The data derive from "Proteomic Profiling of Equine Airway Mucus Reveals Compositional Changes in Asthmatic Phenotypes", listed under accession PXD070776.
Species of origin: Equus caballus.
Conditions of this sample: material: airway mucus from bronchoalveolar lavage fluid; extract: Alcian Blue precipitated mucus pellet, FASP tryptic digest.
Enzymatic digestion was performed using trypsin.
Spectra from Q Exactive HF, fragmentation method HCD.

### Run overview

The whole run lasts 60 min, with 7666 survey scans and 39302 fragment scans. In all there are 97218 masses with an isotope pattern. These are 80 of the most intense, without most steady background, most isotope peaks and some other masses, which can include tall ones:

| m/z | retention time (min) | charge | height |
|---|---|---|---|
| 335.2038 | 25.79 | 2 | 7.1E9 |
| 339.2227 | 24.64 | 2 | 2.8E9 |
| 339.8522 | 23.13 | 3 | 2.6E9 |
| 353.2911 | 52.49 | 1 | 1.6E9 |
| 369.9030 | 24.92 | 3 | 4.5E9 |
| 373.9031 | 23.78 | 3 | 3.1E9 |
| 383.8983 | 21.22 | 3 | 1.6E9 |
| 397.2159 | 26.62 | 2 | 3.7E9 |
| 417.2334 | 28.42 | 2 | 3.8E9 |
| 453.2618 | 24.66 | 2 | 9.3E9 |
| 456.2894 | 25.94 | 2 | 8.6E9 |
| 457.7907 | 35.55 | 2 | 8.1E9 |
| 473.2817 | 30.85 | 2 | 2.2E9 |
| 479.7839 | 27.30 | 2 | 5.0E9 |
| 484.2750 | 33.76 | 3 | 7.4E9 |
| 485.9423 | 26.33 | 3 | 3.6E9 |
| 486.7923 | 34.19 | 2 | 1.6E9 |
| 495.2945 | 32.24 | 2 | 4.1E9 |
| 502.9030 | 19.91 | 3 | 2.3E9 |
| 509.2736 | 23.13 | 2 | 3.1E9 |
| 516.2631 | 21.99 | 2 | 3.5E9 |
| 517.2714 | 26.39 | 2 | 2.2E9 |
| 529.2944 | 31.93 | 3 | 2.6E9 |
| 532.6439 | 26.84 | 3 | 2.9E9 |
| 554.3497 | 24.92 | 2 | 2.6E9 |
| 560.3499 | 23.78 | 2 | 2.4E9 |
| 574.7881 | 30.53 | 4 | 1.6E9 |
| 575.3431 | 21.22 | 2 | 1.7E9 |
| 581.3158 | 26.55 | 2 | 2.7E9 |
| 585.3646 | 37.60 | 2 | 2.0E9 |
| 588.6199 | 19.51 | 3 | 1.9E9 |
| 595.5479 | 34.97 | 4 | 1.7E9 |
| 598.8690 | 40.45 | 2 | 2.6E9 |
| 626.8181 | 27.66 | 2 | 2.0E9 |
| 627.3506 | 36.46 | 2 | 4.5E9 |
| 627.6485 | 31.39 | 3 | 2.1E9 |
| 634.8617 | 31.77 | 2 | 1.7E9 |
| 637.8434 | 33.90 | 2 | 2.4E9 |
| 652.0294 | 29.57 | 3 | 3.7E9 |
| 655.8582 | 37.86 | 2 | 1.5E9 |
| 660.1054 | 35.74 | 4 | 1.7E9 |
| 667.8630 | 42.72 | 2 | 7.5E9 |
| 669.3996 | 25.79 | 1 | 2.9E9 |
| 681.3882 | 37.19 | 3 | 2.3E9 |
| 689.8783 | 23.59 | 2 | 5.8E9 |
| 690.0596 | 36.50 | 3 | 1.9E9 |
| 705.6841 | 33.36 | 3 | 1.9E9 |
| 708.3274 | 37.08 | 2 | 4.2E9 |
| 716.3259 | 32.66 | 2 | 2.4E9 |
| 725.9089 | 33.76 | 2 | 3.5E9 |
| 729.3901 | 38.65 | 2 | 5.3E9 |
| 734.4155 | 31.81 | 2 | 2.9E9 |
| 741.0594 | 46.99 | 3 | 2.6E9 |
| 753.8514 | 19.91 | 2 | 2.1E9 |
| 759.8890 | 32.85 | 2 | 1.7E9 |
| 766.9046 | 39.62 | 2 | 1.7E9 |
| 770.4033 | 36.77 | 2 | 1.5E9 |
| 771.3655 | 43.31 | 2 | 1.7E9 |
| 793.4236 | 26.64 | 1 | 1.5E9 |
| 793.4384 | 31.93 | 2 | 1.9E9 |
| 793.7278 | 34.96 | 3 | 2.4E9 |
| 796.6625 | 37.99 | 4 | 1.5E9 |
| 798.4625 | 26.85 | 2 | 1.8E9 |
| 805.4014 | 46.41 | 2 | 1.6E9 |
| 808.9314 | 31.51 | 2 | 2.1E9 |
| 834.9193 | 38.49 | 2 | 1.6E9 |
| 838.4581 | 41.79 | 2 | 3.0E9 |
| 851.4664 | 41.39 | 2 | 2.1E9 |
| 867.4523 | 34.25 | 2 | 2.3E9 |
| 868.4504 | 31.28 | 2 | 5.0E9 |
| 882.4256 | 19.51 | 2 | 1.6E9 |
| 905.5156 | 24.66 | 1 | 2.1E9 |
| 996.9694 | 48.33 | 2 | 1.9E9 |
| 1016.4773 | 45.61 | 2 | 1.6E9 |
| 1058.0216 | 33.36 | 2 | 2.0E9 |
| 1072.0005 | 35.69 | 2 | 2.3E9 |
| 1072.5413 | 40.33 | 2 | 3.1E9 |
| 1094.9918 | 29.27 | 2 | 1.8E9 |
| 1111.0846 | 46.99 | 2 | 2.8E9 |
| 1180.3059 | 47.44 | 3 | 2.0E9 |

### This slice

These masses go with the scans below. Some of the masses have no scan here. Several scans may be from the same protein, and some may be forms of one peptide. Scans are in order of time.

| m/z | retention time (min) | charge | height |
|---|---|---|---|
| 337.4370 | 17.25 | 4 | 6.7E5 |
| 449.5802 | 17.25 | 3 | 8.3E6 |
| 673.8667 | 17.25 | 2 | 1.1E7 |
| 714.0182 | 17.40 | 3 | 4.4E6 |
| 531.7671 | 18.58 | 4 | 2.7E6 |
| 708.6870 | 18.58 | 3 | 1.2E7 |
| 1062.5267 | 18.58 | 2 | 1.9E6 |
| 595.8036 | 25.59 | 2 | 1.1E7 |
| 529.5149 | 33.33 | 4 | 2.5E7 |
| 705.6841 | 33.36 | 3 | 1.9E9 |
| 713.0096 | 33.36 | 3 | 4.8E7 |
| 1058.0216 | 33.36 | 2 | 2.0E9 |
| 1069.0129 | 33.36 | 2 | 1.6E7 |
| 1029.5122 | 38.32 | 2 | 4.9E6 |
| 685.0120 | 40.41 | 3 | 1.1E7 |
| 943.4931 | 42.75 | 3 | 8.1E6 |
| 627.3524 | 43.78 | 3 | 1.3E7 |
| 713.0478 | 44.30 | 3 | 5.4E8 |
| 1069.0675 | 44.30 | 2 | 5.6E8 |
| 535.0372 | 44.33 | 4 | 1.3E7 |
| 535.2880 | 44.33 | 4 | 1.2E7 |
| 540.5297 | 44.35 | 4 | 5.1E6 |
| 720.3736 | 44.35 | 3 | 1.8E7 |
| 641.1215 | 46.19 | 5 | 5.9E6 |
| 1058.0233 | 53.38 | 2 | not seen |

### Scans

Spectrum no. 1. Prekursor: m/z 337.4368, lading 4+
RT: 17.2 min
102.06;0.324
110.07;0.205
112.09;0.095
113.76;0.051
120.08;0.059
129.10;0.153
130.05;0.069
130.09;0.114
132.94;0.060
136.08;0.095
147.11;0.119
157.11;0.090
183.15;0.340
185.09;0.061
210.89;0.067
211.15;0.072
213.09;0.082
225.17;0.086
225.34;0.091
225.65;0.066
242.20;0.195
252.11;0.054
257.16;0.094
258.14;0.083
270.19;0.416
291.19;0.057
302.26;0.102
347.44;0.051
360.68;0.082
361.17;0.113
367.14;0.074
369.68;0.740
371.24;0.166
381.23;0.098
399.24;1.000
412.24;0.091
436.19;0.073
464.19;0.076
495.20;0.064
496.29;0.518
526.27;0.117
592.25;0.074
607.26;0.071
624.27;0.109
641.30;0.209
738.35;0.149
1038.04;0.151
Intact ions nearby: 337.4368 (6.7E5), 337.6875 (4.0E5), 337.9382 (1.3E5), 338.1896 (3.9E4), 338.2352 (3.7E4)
Peak annotations:
147.11	y1
412.24	y3
526.27	y4
641.30	y5
738.35	y6
369.68	y6++
270.19	b2
399.24	b3
496.29	b4
129.10	y1-H2O
130.09	y1-NH3
257.16	y2-H2O
258.14	y2-NH3
624.27	y5-NH3
360.68	y6-H2O++
361.17	y6-NH3++
381.23	b3-H2O
242.20	a2
371.24	a3
183.15	internal PI-CO
185.09	internal PD-CO
211.15	internal PI
213.09	internal PD
252.11	internal NH
367.14	internal DNH
464.19	internal PDNH
495.20	internal DNHQ
592.25	internal PDNHQ
102.06	immonium E
110.07	immonium H
112.09	immonium R-NH3
Proposed peptides:
#1 RIEPIPDNHQK	0.99

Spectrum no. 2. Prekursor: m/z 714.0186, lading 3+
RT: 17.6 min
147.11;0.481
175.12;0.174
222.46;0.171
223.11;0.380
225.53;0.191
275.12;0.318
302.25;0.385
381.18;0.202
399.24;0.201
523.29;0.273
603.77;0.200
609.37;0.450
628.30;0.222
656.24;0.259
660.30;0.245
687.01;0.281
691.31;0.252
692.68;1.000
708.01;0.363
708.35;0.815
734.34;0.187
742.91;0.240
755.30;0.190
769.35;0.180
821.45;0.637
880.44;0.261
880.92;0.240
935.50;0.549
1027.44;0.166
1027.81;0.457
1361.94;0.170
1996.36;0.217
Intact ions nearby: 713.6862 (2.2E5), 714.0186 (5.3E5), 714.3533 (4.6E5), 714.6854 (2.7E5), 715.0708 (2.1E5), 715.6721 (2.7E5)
Peak annotations:
147.11	y1
381.18	y3
656.24	y5
755.30	y6
660.30	y10++
399.24	b3
609.37	b5
821.45	b7
935.50	b8
742.91	b12++
880.44	b14++
691.31	y6-CH4SO
628.30	y10-CH4SO++
692.68	p-CH4SO+++
708.01	p-H2O+++
708.35	p-NH3+++
Proposed peptides:
#1 RIEPIPDNHQK[Carbamidomethyl]VC[Carbamidomethyl]DM[Oxidation]SK	0.45
#2 RIEPIPDNH[Carbamidomethyl]QKVC[Carbamidomethyl]DM[Oxidation]SK	0.25
Positional isomers that this scan does not fully resolve.

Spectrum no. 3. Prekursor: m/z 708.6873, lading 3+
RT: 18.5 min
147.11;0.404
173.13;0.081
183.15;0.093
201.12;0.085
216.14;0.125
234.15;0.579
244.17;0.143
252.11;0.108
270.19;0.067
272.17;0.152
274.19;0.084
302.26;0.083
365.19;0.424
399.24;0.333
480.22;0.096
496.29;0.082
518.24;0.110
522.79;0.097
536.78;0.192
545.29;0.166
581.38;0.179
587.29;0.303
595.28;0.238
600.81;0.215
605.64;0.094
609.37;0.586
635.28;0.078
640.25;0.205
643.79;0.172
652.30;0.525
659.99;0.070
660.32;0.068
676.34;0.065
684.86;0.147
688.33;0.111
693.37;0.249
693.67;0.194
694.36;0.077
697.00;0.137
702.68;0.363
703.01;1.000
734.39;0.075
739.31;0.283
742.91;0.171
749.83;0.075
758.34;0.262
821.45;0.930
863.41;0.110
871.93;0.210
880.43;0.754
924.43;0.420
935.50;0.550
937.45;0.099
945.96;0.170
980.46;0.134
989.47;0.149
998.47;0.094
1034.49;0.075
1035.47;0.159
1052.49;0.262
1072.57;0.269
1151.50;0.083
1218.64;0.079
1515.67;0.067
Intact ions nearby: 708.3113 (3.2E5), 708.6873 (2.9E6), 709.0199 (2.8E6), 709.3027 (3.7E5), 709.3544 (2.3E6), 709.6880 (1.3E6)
Relative to scan 1, this peptide measures about 777.32 Da heavier. The peaks in common include that scan's b2, b3, b4 and y1. Moved by the same mass, divided by the ion's charge: scan 1's y6 to 1515.67 (y12 here), y6++ to 758.34 (y12++ here).
Peak annotations:
147.11	y1
234.15	y2
365.19	y3
480.22	y4
640.25	y5
739.31	y6
924.43	y7
1052.49	y8
595.28	y9++
652.30	y10++
1515.67	y12
758.34	y12++
863.41	y14++
270.19	b2
399.24	b3
496.29	b4
609.37	b5
821.45	b7
935.50	b8
536.78	b9++
600.81	b10++
693.37	b11++
742.91	b12++
880.43	b14++
945.96	b15++
989.47	b16++
216.14	y2-H2O
1034.49	y8-H2O
1035.47	y8-NH3
518.24	y8-NH3++
643.79	y10-NH3++
749.83	y12-NH3++
684.86	b11-NH3++
734.39	b12-NH3++
871.93	b14-NH3++
980.46	b16-H2O++
581.38	a5
702.68	p-H2O+++
703.01	p-NH3+++
252.11	internal NH
Proposed peptides:
#1 RIEPIPDNHQK[Carbamidomethyl]VC[Carbamidomethyl]DMSK	0.90

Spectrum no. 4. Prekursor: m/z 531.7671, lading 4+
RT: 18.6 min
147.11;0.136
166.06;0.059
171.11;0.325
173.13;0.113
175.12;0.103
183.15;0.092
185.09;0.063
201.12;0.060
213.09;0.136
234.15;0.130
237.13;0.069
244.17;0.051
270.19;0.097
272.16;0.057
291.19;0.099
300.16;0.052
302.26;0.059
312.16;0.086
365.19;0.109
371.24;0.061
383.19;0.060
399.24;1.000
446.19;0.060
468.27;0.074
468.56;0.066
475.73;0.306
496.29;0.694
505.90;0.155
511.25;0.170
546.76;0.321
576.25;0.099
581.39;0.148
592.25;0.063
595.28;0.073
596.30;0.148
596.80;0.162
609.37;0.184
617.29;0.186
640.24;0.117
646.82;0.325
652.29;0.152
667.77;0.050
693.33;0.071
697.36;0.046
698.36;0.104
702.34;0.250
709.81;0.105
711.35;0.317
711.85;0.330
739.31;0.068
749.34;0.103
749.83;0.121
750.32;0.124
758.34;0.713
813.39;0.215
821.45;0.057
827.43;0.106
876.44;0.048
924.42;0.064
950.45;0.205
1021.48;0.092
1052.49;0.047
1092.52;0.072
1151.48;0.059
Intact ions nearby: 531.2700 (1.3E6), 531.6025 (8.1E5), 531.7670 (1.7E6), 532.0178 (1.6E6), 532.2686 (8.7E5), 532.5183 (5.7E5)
The same neutral mass as scan 3, at another charge and at about the same time. Shared peaks include scan 3's y2, y3, y5, y6, y8, y9++, y10++ and y12++.
Peak annotations:
147.11	y1
234.15	y2
365.19	y3
640.24	y5
739.31	y6
1052.49	y8
595.28	y9++
652.29	y10++
709.81	y11++
758.34	y12++
505.90	y12+++
270.19	b2
399.24	b3
496.29	b4
609.37	b5
821.45	b7
749.34	y12-H2O++
749.83	y12-NH3++
371.24	a3
185.09	internal PD-CO
213.09	internal PD
592.25	internal PDNHQ
Proposed peptides:
#1 RIEPIPDNHQK[Carbamidomethyl]VC[Carbamidomethyl]DMSK	0.75

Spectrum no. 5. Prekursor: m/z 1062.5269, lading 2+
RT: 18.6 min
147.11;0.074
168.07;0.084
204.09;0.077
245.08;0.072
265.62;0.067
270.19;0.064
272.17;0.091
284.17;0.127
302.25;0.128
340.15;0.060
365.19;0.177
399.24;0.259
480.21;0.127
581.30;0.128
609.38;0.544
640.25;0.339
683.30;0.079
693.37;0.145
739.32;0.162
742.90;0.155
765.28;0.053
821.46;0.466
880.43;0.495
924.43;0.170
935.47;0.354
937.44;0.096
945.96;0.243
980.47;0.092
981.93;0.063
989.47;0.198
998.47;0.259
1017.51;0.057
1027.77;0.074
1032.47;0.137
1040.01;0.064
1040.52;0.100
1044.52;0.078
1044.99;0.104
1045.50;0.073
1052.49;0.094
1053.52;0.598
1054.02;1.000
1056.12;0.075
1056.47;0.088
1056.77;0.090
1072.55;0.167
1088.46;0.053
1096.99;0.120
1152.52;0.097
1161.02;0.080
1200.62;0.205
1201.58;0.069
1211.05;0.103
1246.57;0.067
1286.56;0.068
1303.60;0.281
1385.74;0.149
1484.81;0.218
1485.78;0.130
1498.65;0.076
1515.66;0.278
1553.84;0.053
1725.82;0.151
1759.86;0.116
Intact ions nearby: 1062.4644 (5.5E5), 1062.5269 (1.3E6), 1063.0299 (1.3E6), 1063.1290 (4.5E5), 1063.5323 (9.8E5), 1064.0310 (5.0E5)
The same neutral mass as scan 3, at another charge and at about the same time. Shared peaks include scan 3's y1, y3, y4, y5, y6, y7, y8 and y12.
Peak annotations:
147.11	y1
365.19	y3
480.21	y4
640.25	y5
739.32	y6
924.43	y7
1052.49	y8
1303.60	y10
1515.66	y12
1725.82	y14
270.19	b2
399.24	b3
609.38	b5
821.46	b7
1072.55	b9
1200.62	b10
1385.74	b11
693.37	b11++
1484.81	b12
742.90	b12++
1759.86	b14
880.43	b14++
945.96	b15++
989.47	b16++
1286.56	y10-NH3
1498.65	y12-NH3
937.44	b15-NH3++
980.47	b16-H2O++
1053.52	p-H2O++
1054.02	p-NH3++
Proposed peptides:
#1 RIEPIPDNHQK[Carbamidomethyl]VC[Carbamidomethyl]DMSK	0.90

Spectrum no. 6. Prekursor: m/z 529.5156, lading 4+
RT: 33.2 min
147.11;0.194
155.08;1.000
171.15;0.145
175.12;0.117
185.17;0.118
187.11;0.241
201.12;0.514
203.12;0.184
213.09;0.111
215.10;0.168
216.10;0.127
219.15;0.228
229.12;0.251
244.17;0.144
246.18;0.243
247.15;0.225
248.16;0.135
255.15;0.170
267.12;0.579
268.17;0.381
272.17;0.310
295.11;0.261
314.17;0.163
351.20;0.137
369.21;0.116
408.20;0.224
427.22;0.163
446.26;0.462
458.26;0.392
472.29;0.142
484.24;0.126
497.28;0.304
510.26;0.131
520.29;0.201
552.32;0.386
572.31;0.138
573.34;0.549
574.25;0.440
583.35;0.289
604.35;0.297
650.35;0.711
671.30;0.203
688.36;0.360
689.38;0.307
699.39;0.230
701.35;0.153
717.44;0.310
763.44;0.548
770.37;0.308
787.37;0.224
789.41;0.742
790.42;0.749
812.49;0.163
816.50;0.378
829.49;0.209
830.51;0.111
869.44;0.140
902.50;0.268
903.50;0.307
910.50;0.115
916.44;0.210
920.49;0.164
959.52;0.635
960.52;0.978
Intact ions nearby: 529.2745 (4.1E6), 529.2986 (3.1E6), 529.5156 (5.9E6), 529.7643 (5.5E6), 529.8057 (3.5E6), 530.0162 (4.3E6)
Peak annotations:
147.11	y1
246.18	y2
458.26	y4
572.31	y5
701.35	y6
916.44	y8
427.22	b4
787.37	b7
510.26	b5-H2O
Proposed peptides:
#1 TPEVTC[Carbamidomethyl]VVVDVSQENPDVK	0.90
Another precursor seems to contribute: M[Oxidation]FLGFPTTK, charge 2, m/z 529.28; its peaks: y2 248.16, b2 295.11, b3 408.20, y4 446.26, y6 650.35, y7 763.44

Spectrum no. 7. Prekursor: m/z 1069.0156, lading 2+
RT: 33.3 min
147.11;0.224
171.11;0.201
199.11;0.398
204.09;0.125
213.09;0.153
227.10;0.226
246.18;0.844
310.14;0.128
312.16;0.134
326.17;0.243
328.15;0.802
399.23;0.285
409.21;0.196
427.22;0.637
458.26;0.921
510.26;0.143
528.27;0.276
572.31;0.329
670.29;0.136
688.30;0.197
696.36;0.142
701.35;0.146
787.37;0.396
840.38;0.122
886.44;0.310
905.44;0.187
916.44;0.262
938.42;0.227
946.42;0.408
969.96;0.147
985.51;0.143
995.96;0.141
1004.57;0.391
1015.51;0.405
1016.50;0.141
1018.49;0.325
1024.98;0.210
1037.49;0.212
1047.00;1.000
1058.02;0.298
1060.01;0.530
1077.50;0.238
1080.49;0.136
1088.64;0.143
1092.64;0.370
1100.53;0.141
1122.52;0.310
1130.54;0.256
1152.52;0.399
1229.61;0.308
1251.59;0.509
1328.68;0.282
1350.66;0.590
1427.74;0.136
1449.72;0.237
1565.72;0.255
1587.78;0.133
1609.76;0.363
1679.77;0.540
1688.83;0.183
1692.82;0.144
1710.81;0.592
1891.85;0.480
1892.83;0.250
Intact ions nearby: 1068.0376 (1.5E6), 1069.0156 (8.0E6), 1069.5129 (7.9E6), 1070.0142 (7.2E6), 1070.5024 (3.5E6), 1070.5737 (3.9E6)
Relative to scan 6, this peptide measures about 21.98 Da heavier. The peaks in common include that scan's b4, b7, y1, y2, y4, y5, y6 and y8.
Peak annotations:
147.11	y1
246.18	y2
458.26	y4
572.31	y5
701.35	y6
916.44	y8
1015.51	y9
1152.52	y10
1251.59	y11
1350.66	y12
1449.72	y13
1609.76	y14
1710.81	y15
905.44	y16++
969.96	y17++
1018.49	y18++
199.11	b2
328.15	b3
427.22	b4
528.27	b5
688.30	b6
787.37	b7
886.44	b8
985.51	b9
1122.52	b10
1565.72	b14
1679.77	b15
1891.85	b17
310.14	b3-H2O
409.21	b4-H2O
510.26	b5-H2O
670.29	b6-H2O
171.11	a2
399.23	a4
1060.01	p-H2O++
213.09	internal PD
227.10	internal PE
312.16	internal PDV
326.17	internal PEV
Proposed peptides:
#1 TPEVTC[Carbamidomethyl]VVVDVSQENPDVK + a sodium ion in place of a proton (+21.982 Da) (site open)	0.90

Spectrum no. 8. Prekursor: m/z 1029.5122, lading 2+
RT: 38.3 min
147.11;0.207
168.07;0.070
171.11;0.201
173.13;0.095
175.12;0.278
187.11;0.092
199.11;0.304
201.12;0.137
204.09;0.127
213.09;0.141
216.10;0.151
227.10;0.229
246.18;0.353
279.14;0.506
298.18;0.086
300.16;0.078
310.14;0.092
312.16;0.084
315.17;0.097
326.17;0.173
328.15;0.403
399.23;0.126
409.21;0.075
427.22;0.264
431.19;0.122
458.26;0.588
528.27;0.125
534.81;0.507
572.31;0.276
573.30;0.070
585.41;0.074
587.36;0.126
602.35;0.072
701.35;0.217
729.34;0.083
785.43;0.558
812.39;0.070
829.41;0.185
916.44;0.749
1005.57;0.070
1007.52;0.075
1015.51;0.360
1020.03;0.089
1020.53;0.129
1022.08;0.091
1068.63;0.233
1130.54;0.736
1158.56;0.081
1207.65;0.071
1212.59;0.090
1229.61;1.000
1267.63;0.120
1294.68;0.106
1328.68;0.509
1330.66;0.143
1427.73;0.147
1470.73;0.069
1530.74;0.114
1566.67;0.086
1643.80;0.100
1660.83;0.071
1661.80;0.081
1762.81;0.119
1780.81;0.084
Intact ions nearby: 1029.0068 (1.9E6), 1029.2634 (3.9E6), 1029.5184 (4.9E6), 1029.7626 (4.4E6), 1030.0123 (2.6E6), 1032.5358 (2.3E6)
Relative to scan 6, this peptide measures about 57.02 Da lighter. Shared peaks include that scan's b4, y1, y2, y4, y5, y6 and y8.
Peak annotations:
147.11	y1
246.18	y2
458.26	y4
572.31	y5
701.35	y6
916.44	y8
1015.51	y9
1130.54	y10
1328.68	y12
1427.73	y13
199.11	b2
328.15	b3
427.22	b4
528.27	b5
829.41	b8
1229.61	b12
1212.59	y11-NH3
310.14	b3-H2O
409.21	b4-H2O
171.11	a2
300.16	a3
399.23	a4
173.13	internal VT-CO
187.11	internal VS
201.12	internal VT
213.09	internal PD
216.10	internal SQ
227.10	internal PE
312.16	internal PDV
315.17	internal VSQ
326.17	internal PEV
Proposed peptides:
#1 TPEVTCVVVDVSQENPDVK	0.99

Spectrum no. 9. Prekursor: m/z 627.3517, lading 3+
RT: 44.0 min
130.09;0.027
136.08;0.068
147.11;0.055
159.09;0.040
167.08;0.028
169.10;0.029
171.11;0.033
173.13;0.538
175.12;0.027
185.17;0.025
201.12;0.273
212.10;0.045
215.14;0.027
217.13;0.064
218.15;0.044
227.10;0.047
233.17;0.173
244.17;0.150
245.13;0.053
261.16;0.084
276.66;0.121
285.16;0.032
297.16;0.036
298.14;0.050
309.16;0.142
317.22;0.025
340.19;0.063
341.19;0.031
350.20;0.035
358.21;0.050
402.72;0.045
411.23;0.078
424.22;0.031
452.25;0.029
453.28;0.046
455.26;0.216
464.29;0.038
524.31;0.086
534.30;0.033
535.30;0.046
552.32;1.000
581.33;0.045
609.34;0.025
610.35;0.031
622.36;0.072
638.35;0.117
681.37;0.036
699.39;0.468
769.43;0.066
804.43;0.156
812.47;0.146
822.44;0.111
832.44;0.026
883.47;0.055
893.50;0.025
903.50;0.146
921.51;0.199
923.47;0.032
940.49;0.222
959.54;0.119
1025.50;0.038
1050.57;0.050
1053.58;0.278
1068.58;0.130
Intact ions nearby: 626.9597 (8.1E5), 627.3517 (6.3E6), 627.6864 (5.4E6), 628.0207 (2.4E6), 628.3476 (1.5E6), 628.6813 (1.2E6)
Peak annotations:
147.11	y1
244.17	y2
358.21	y3
455.26	y4
552.32	y5
276.66	y5++
699.39	y6
350.20	y6++
812.47	y7
959.54	y8
169.10	b2
298.14	b3
411.23	b4
524.31	b5
581.33	b6
638.35	b7
822.44	b9
921.51	b10
1068.58	b11
130.09	y1-NH3
341.19	y3-NH3
804.43	b9-H2O
903.50	b10-H2O
1050.57	b11-H2O
171.11	internal LG
212.10	internal PN
217.13	internal FP-CO
227.10	internal PE
233.17	internal FI-CO
245.13	internal FP
261.16	internal FI
309.16	internal PPN
340.19	internal PEL
453.28	internal PELL
Proposed peptides:
#1 APELLGGPSVFIFPPNPK	0.99

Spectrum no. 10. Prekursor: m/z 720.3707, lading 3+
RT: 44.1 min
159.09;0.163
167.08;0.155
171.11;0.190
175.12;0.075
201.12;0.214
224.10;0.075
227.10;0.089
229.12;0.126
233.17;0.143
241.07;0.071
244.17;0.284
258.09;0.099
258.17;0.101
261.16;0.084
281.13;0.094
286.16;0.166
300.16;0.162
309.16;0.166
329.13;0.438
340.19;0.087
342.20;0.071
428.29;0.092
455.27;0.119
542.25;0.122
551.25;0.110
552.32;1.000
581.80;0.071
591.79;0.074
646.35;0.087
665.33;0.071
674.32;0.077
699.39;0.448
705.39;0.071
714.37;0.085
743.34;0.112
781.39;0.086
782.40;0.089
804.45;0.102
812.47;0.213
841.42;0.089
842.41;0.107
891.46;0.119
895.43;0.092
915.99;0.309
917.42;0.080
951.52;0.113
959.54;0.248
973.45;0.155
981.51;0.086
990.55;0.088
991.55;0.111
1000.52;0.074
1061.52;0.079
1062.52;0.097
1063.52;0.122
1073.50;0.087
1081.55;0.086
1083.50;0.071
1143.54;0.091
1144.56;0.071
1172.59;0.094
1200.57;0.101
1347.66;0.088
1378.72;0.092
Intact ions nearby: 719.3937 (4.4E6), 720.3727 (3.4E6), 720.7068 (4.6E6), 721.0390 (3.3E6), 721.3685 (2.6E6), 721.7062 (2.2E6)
Peak annotations: none made
Proposed peptides: unidentified

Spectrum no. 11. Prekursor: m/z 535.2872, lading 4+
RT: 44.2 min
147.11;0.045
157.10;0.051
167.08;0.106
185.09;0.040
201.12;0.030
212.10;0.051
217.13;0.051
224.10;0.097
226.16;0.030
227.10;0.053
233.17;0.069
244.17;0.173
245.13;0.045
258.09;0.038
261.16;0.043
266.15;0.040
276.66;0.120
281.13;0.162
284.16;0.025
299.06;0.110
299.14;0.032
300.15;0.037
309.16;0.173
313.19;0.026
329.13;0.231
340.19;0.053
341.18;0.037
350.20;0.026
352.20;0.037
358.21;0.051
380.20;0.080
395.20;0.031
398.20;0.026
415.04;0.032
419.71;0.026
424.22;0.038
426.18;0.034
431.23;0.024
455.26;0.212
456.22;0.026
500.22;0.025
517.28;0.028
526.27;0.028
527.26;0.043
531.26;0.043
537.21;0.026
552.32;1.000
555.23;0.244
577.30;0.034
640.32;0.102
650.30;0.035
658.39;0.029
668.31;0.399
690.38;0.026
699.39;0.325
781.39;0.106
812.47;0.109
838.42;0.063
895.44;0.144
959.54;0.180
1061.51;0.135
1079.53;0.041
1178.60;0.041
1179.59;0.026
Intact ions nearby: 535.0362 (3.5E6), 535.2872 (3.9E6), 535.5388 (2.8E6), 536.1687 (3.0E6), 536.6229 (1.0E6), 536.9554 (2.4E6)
Peak annotations:
147.11	y1
244.17	y2
358.21	y3
455.26	y4
552.32	y5
276.66	y5++
699.39	y6
350.20	y6++
812.47	y7
959.54	y8
258.09	b2
329.13	b3
426.18	b4
555.23	b5
668.31	b6
781.39	b7
838.42	b8
895.44	b9
1079.53	b11
1178.60	b12
226.16	y2-H2O
341.18	y3-NH3
537.21	b5-H2O
650.30	b6-H2O
1061.51	b11-H2O
640.32	a6
157.10	internal PS-CO
167.08	internal PS-H2O
185.09	internal PS
212.10	internal PN
217.13	internal FP-CO
227.10	internal PE
233.17	internal FI-CO
245.13	internal FP
261.16	internal FI
266.15	internal PAP
284.16	internal PSV
299.14	internal GGPS
309.16	internal PPN
340.19	internal PEL
395.20	internal PAPE
431.23	internal PSVF
Proposed peptides:
#1 C[Carbamidomethyl]PAPELLGGPSVFIFPPNPK at M+1	0.99

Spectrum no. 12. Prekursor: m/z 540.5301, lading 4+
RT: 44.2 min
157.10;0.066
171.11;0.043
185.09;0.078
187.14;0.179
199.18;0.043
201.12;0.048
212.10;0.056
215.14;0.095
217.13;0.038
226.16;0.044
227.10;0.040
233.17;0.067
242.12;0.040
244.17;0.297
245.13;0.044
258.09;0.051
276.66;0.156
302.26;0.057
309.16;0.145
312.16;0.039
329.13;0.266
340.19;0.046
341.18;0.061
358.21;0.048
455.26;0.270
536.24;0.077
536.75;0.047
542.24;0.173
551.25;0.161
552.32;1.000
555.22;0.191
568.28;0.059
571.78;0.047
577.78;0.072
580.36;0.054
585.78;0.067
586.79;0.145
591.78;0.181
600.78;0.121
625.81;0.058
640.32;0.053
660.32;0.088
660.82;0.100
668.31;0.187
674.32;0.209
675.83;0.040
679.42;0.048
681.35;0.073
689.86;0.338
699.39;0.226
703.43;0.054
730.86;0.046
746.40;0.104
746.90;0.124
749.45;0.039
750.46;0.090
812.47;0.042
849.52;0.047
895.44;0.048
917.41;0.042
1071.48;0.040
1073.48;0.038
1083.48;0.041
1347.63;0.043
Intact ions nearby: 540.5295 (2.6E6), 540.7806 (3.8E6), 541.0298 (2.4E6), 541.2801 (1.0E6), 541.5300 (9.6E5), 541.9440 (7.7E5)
Peak annotations: none made
Proposed peptides: no confident match

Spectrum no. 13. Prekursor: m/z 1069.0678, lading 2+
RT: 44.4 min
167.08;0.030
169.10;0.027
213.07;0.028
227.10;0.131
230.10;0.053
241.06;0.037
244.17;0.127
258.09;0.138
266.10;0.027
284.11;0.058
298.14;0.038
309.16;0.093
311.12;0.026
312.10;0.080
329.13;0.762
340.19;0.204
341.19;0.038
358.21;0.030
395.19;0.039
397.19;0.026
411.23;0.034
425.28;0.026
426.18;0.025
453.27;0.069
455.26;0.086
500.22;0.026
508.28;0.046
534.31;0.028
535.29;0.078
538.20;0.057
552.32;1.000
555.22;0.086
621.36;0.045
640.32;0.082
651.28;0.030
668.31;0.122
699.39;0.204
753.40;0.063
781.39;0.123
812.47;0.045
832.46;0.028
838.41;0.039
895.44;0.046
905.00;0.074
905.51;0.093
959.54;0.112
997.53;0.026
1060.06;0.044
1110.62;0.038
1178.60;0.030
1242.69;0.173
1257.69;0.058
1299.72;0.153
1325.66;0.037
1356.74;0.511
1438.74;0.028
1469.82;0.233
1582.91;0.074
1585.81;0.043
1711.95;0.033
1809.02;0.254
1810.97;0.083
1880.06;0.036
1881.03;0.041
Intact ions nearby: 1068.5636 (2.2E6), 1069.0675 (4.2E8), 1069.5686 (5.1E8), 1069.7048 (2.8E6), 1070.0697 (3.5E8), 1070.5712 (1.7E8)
Relative to scan 9, this peptide measures about 257.09 Da heavier. Shared peaks include that scan's y2, y3, y4, y5, y6, y7 and y8. Shifted by that mass: that scan's b2 to 426.18 (b4 here), b3 to 555.22 (b5 here), b4 to 668.31 (b6 here), b5 to 781.39 (b7 here), b6 to 838.41 (b8 here).
Peak annotations:
244.17	y2
358.21	y3
455.26	y4
552.32	y5
699.39	y6
812.47	y7
959.54	y8
1242.69	y11
1299.72	y12
1356.74	y13
1469.82	y14
1582.91	y15
1711.95	y16
1809.02	y17
905.00	y17++
258.09	b2
329.13	b3
426.18	b4
555.22	b5
668.31	b6
781.39	b7
838.41	b8
895.44	b9
1178.60	b12
1325.66	b13
1438.74	b14
1585.81	b15
341.19	y3-NH3
535.29	y5-NH3
311.12	b3-H2O
230.10	a2
640.32	a6
753.40	a7
1060.06	p-H2O++
169.10	internal PA
227.10	internal PE
298.14	internal APE
309.16	internal PPN
340.19	internal PEL
395.19	internal PAPE
411.23	internal APEL
453.27	internal PELL
508.28	internal PAPEL
621.36	internal PAPELL
905.51	y17++ isotope
Proposed peptides:
#1 C[Carbamidomethyl]PAPELLGGPSVFIFPPNPK	0.99

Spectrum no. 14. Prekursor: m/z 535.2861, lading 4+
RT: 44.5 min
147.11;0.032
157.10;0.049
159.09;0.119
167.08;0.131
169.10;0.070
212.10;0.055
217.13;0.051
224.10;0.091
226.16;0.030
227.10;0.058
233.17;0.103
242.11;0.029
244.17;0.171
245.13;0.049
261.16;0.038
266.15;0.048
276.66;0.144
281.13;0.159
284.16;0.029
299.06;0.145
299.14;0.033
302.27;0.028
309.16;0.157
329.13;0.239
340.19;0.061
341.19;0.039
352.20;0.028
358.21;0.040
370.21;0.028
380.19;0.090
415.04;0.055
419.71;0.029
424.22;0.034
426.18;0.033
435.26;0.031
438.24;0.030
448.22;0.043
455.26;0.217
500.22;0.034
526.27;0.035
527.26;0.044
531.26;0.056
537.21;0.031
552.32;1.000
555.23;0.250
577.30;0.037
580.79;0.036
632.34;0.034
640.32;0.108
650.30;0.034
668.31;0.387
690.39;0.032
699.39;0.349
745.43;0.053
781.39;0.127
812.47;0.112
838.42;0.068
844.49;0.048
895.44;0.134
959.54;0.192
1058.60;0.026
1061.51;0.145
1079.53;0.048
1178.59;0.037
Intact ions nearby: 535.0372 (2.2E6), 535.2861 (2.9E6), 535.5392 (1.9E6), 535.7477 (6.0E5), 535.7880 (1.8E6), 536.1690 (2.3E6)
Peak annotations:
147.11	y1
244.17	y2
358.21	y3
455.26	y4
552.32	y5
276.66	y5++
699.39	y6
812.47	y7
959.54	y8
1058.60	y9
329.13	b3
426.18	b4
555.23	b5
668.31	b6
781.39	b7
838.42	b8
895.44	b9
1079.53	b11
1178.59	b12
226.16	y2-H2O
341.19	y3-NH3
438.24	y4-NH3
537.21	b5-H2O
650.30	b6-H2O
1061.51	b11-H2O
640.32	a6
169.10	internal PA
212.10	internal PN
217.13	internal FP-CO
224.10	internal GPS-H2O
227.10	internal PE
233.17	internal FI-CO
242.11	internal GPS
245.13	internal FP
261.16	internal FI
266.15	internal PAP
284.16	internal PSV
299.14	internal GGPS
309.16	internal PPN
340.19	internal PEL
Proposed peptides:
#1 C[Carbamidomethyl]PAPELLGGPSVFIFPPNPK at M+1	0.98

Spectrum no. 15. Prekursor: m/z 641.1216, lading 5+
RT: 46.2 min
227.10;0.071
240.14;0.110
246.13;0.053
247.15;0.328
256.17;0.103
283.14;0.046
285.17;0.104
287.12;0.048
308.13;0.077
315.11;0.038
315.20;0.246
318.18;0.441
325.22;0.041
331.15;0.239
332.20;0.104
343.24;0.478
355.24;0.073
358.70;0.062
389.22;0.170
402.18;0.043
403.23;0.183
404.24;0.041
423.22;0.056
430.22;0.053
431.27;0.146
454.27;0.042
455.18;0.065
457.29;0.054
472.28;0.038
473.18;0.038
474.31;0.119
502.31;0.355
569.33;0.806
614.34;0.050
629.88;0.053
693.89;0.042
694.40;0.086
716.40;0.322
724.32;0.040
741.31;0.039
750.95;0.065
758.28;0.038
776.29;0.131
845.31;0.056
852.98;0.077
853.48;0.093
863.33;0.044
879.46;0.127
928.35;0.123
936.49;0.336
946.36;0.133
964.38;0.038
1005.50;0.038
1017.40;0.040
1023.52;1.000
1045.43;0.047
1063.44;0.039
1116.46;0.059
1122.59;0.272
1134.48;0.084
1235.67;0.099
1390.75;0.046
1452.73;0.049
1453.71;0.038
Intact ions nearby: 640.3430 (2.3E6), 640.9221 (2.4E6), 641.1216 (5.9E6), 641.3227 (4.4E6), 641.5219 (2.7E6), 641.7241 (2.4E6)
Peak annotations:
343.24	y3
472.28	y4
569.33	y5
285.17	y5++
716.40	y6
358.70	y6++
879.46	y7
936.49	y8
1023.52	y9
1122.59	y10
1235.67	y11
1452.73	y13
247.15	b2
318.18	b3
431.27	b4
502.31	b5
325.22	y3-H2O
454.27	y4-H2O
1005.50	y9-H2O
474.31	a5
227.10	internal PE
256.17	internal ALA
308.13	internal SGY
315.11	internal PGC[Carbamidomethyl]
331.15	internal LGC[Carbamidomethyl]
332.20	internal FAL
402.18	internal ALGC[Carbamidomethyl]
423.22	internal PEPV
430.22	internal GC[Carbamidomethyl]LV
473.18	internal PGC[Carbamidomethyl]GT
Proposed peptides:
#1 VFALAPGC[Carbamidomethyl]GTTSDSTVALGC[Carbamidomethyl]LVSGYFPEPVK at M+1	0.90

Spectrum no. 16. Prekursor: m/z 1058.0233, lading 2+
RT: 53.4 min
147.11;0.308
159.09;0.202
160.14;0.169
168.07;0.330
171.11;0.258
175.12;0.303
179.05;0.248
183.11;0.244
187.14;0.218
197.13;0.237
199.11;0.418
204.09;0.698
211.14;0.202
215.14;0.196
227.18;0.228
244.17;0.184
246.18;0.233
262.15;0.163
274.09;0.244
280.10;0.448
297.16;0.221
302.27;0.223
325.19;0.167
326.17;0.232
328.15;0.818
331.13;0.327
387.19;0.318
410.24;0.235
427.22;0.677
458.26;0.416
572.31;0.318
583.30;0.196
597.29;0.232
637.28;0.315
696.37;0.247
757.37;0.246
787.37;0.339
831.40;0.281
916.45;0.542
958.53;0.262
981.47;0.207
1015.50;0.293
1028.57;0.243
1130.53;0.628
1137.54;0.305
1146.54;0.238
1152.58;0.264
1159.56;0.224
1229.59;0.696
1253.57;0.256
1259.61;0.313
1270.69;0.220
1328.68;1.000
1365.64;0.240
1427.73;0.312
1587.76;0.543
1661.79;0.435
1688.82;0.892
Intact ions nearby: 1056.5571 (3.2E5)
Same neutral mass as scan 6, at another charge, but 20 min later. Shared peaks include scan 6's b4, b7, y1, y2, y4, y5 and y8.
Peak annotations:
147.11	y1
246.18	y2
458.26	y4
572.31	y5
916.45	y8
1015.50	y9
1130.53	y10
1229.59	y11
1328.68	y12
1427.73	y13
1587.76	y14
1688.82	y15
199.11	b2
328.15	b3
427.22	b4
787.37	b7
171.11	a2
326.17	internal PEV
Proposed peptides:
#1 TPEVTC[Carbamidomethyl]VVVDVSQENPDVK	0.99

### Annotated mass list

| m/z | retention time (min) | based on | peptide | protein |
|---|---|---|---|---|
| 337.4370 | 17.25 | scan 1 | RIEPIPDNHQK | IGHC1 |
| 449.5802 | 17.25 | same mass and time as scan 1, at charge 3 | RIEPIPDNHQK | IGHC1 |
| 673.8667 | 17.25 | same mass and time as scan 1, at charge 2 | RIEPIPDNHQK | IGHC1 |
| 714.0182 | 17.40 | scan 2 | RIEPIPDNHQK[Carbamidomethyl]VC[Carbamidomethyl]DM[Oxidation]SK (only a guess) | IGHC1, if the peptide is right |
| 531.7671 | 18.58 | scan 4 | RIEPIPDNHQK[Carbamidomethyl]VC[Carbamidomethyl]DMSK (uncertain) | IGHC1, if the peptide is right |
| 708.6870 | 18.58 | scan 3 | RIEPIPDNHQK[Carbamidomethyl]VC[Carbamidomethyl]DMSK | IGHC1 |
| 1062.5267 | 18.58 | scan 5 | RIEPIPDNHQK[Carbamidomethyl]VC[Carbamidomethyl]DMSK | IGHC1 |
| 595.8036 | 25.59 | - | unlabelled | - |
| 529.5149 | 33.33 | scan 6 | TPEVTC[Carbamidomethyl]VVVDVSQENPDVK | IGHC1 |
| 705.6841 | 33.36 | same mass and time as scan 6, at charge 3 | TPEVTC[Carbamidomethyl]VVVDVSQENPDVK | IGHC1 |
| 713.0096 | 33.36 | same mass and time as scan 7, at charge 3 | TPEVTC[Carbamidomethyl]VVVDVSQENPDVK with a sodium ion in place of a proton (+21.982 Da); the site is not settled | IGHC1 |
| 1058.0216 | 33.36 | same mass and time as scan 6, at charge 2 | TPEVTC[Carbamidomethyl]VVVDVSQENPDVK | IGHC1 |
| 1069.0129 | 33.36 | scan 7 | TPEVTC[Carbamidomethyl]VVVDVSQENPDVK and a sodium ion in place of a proton (+21.982 Da), position not fixed by the fragments | IGHC1 |
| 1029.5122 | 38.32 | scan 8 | TPEVTCVVVDVSQENPDVK | IGHC1 |
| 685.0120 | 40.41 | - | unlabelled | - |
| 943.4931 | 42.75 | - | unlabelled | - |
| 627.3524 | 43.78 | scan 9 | APELLGGPSVFIFPPNPK | IGHC1 |
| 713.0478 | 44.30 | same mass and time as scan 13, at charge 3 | C[Carbamidomethyl]PAPELLGGPSVFIFPPNPK | IGHC1 |
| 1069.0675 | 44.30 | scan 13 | C[Carbamidomethyl]PAPELLGGPSVFIFPPNPK | IGHC1 |
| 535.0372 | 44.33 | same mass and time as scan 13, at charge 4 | C[Carbamidomethyl]PAPELLGGPSVFIFPPNPK | IGHC1 |
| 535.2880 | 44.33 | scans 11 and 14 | C[Carbamidomethyl]PAPELLGGPSVFIFPPNPK at M+1 | IGHC1 |
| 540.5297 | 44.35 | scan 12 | unlabelled | - |
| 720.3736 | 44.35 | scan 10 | unlabelled | - |
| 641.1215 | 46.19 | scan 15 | VFALAPGC[Carbamidomethyl]GTTSDSTVALGC[Carbamidomethyl]LVSGYFPEPVK at M+1 | IGHC1 |
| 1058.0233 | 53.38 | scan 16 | TPEVTC[Carbamidomethyl]VVVDVSQENPDVK | IGHC1 |

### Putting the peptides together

- Scans 1, 3, 5, 6, 7, 8, 9, 11, 13, 14, 15 and 16: 6 peptides of Immunoglobulin gamma 1 heavy chain constant region (IGHC1, Q95M34). These scans cover residues 8-38, 97-113, 117-136 and 144-162 of its 337 residues. Scans 2 and 4 may belong here too.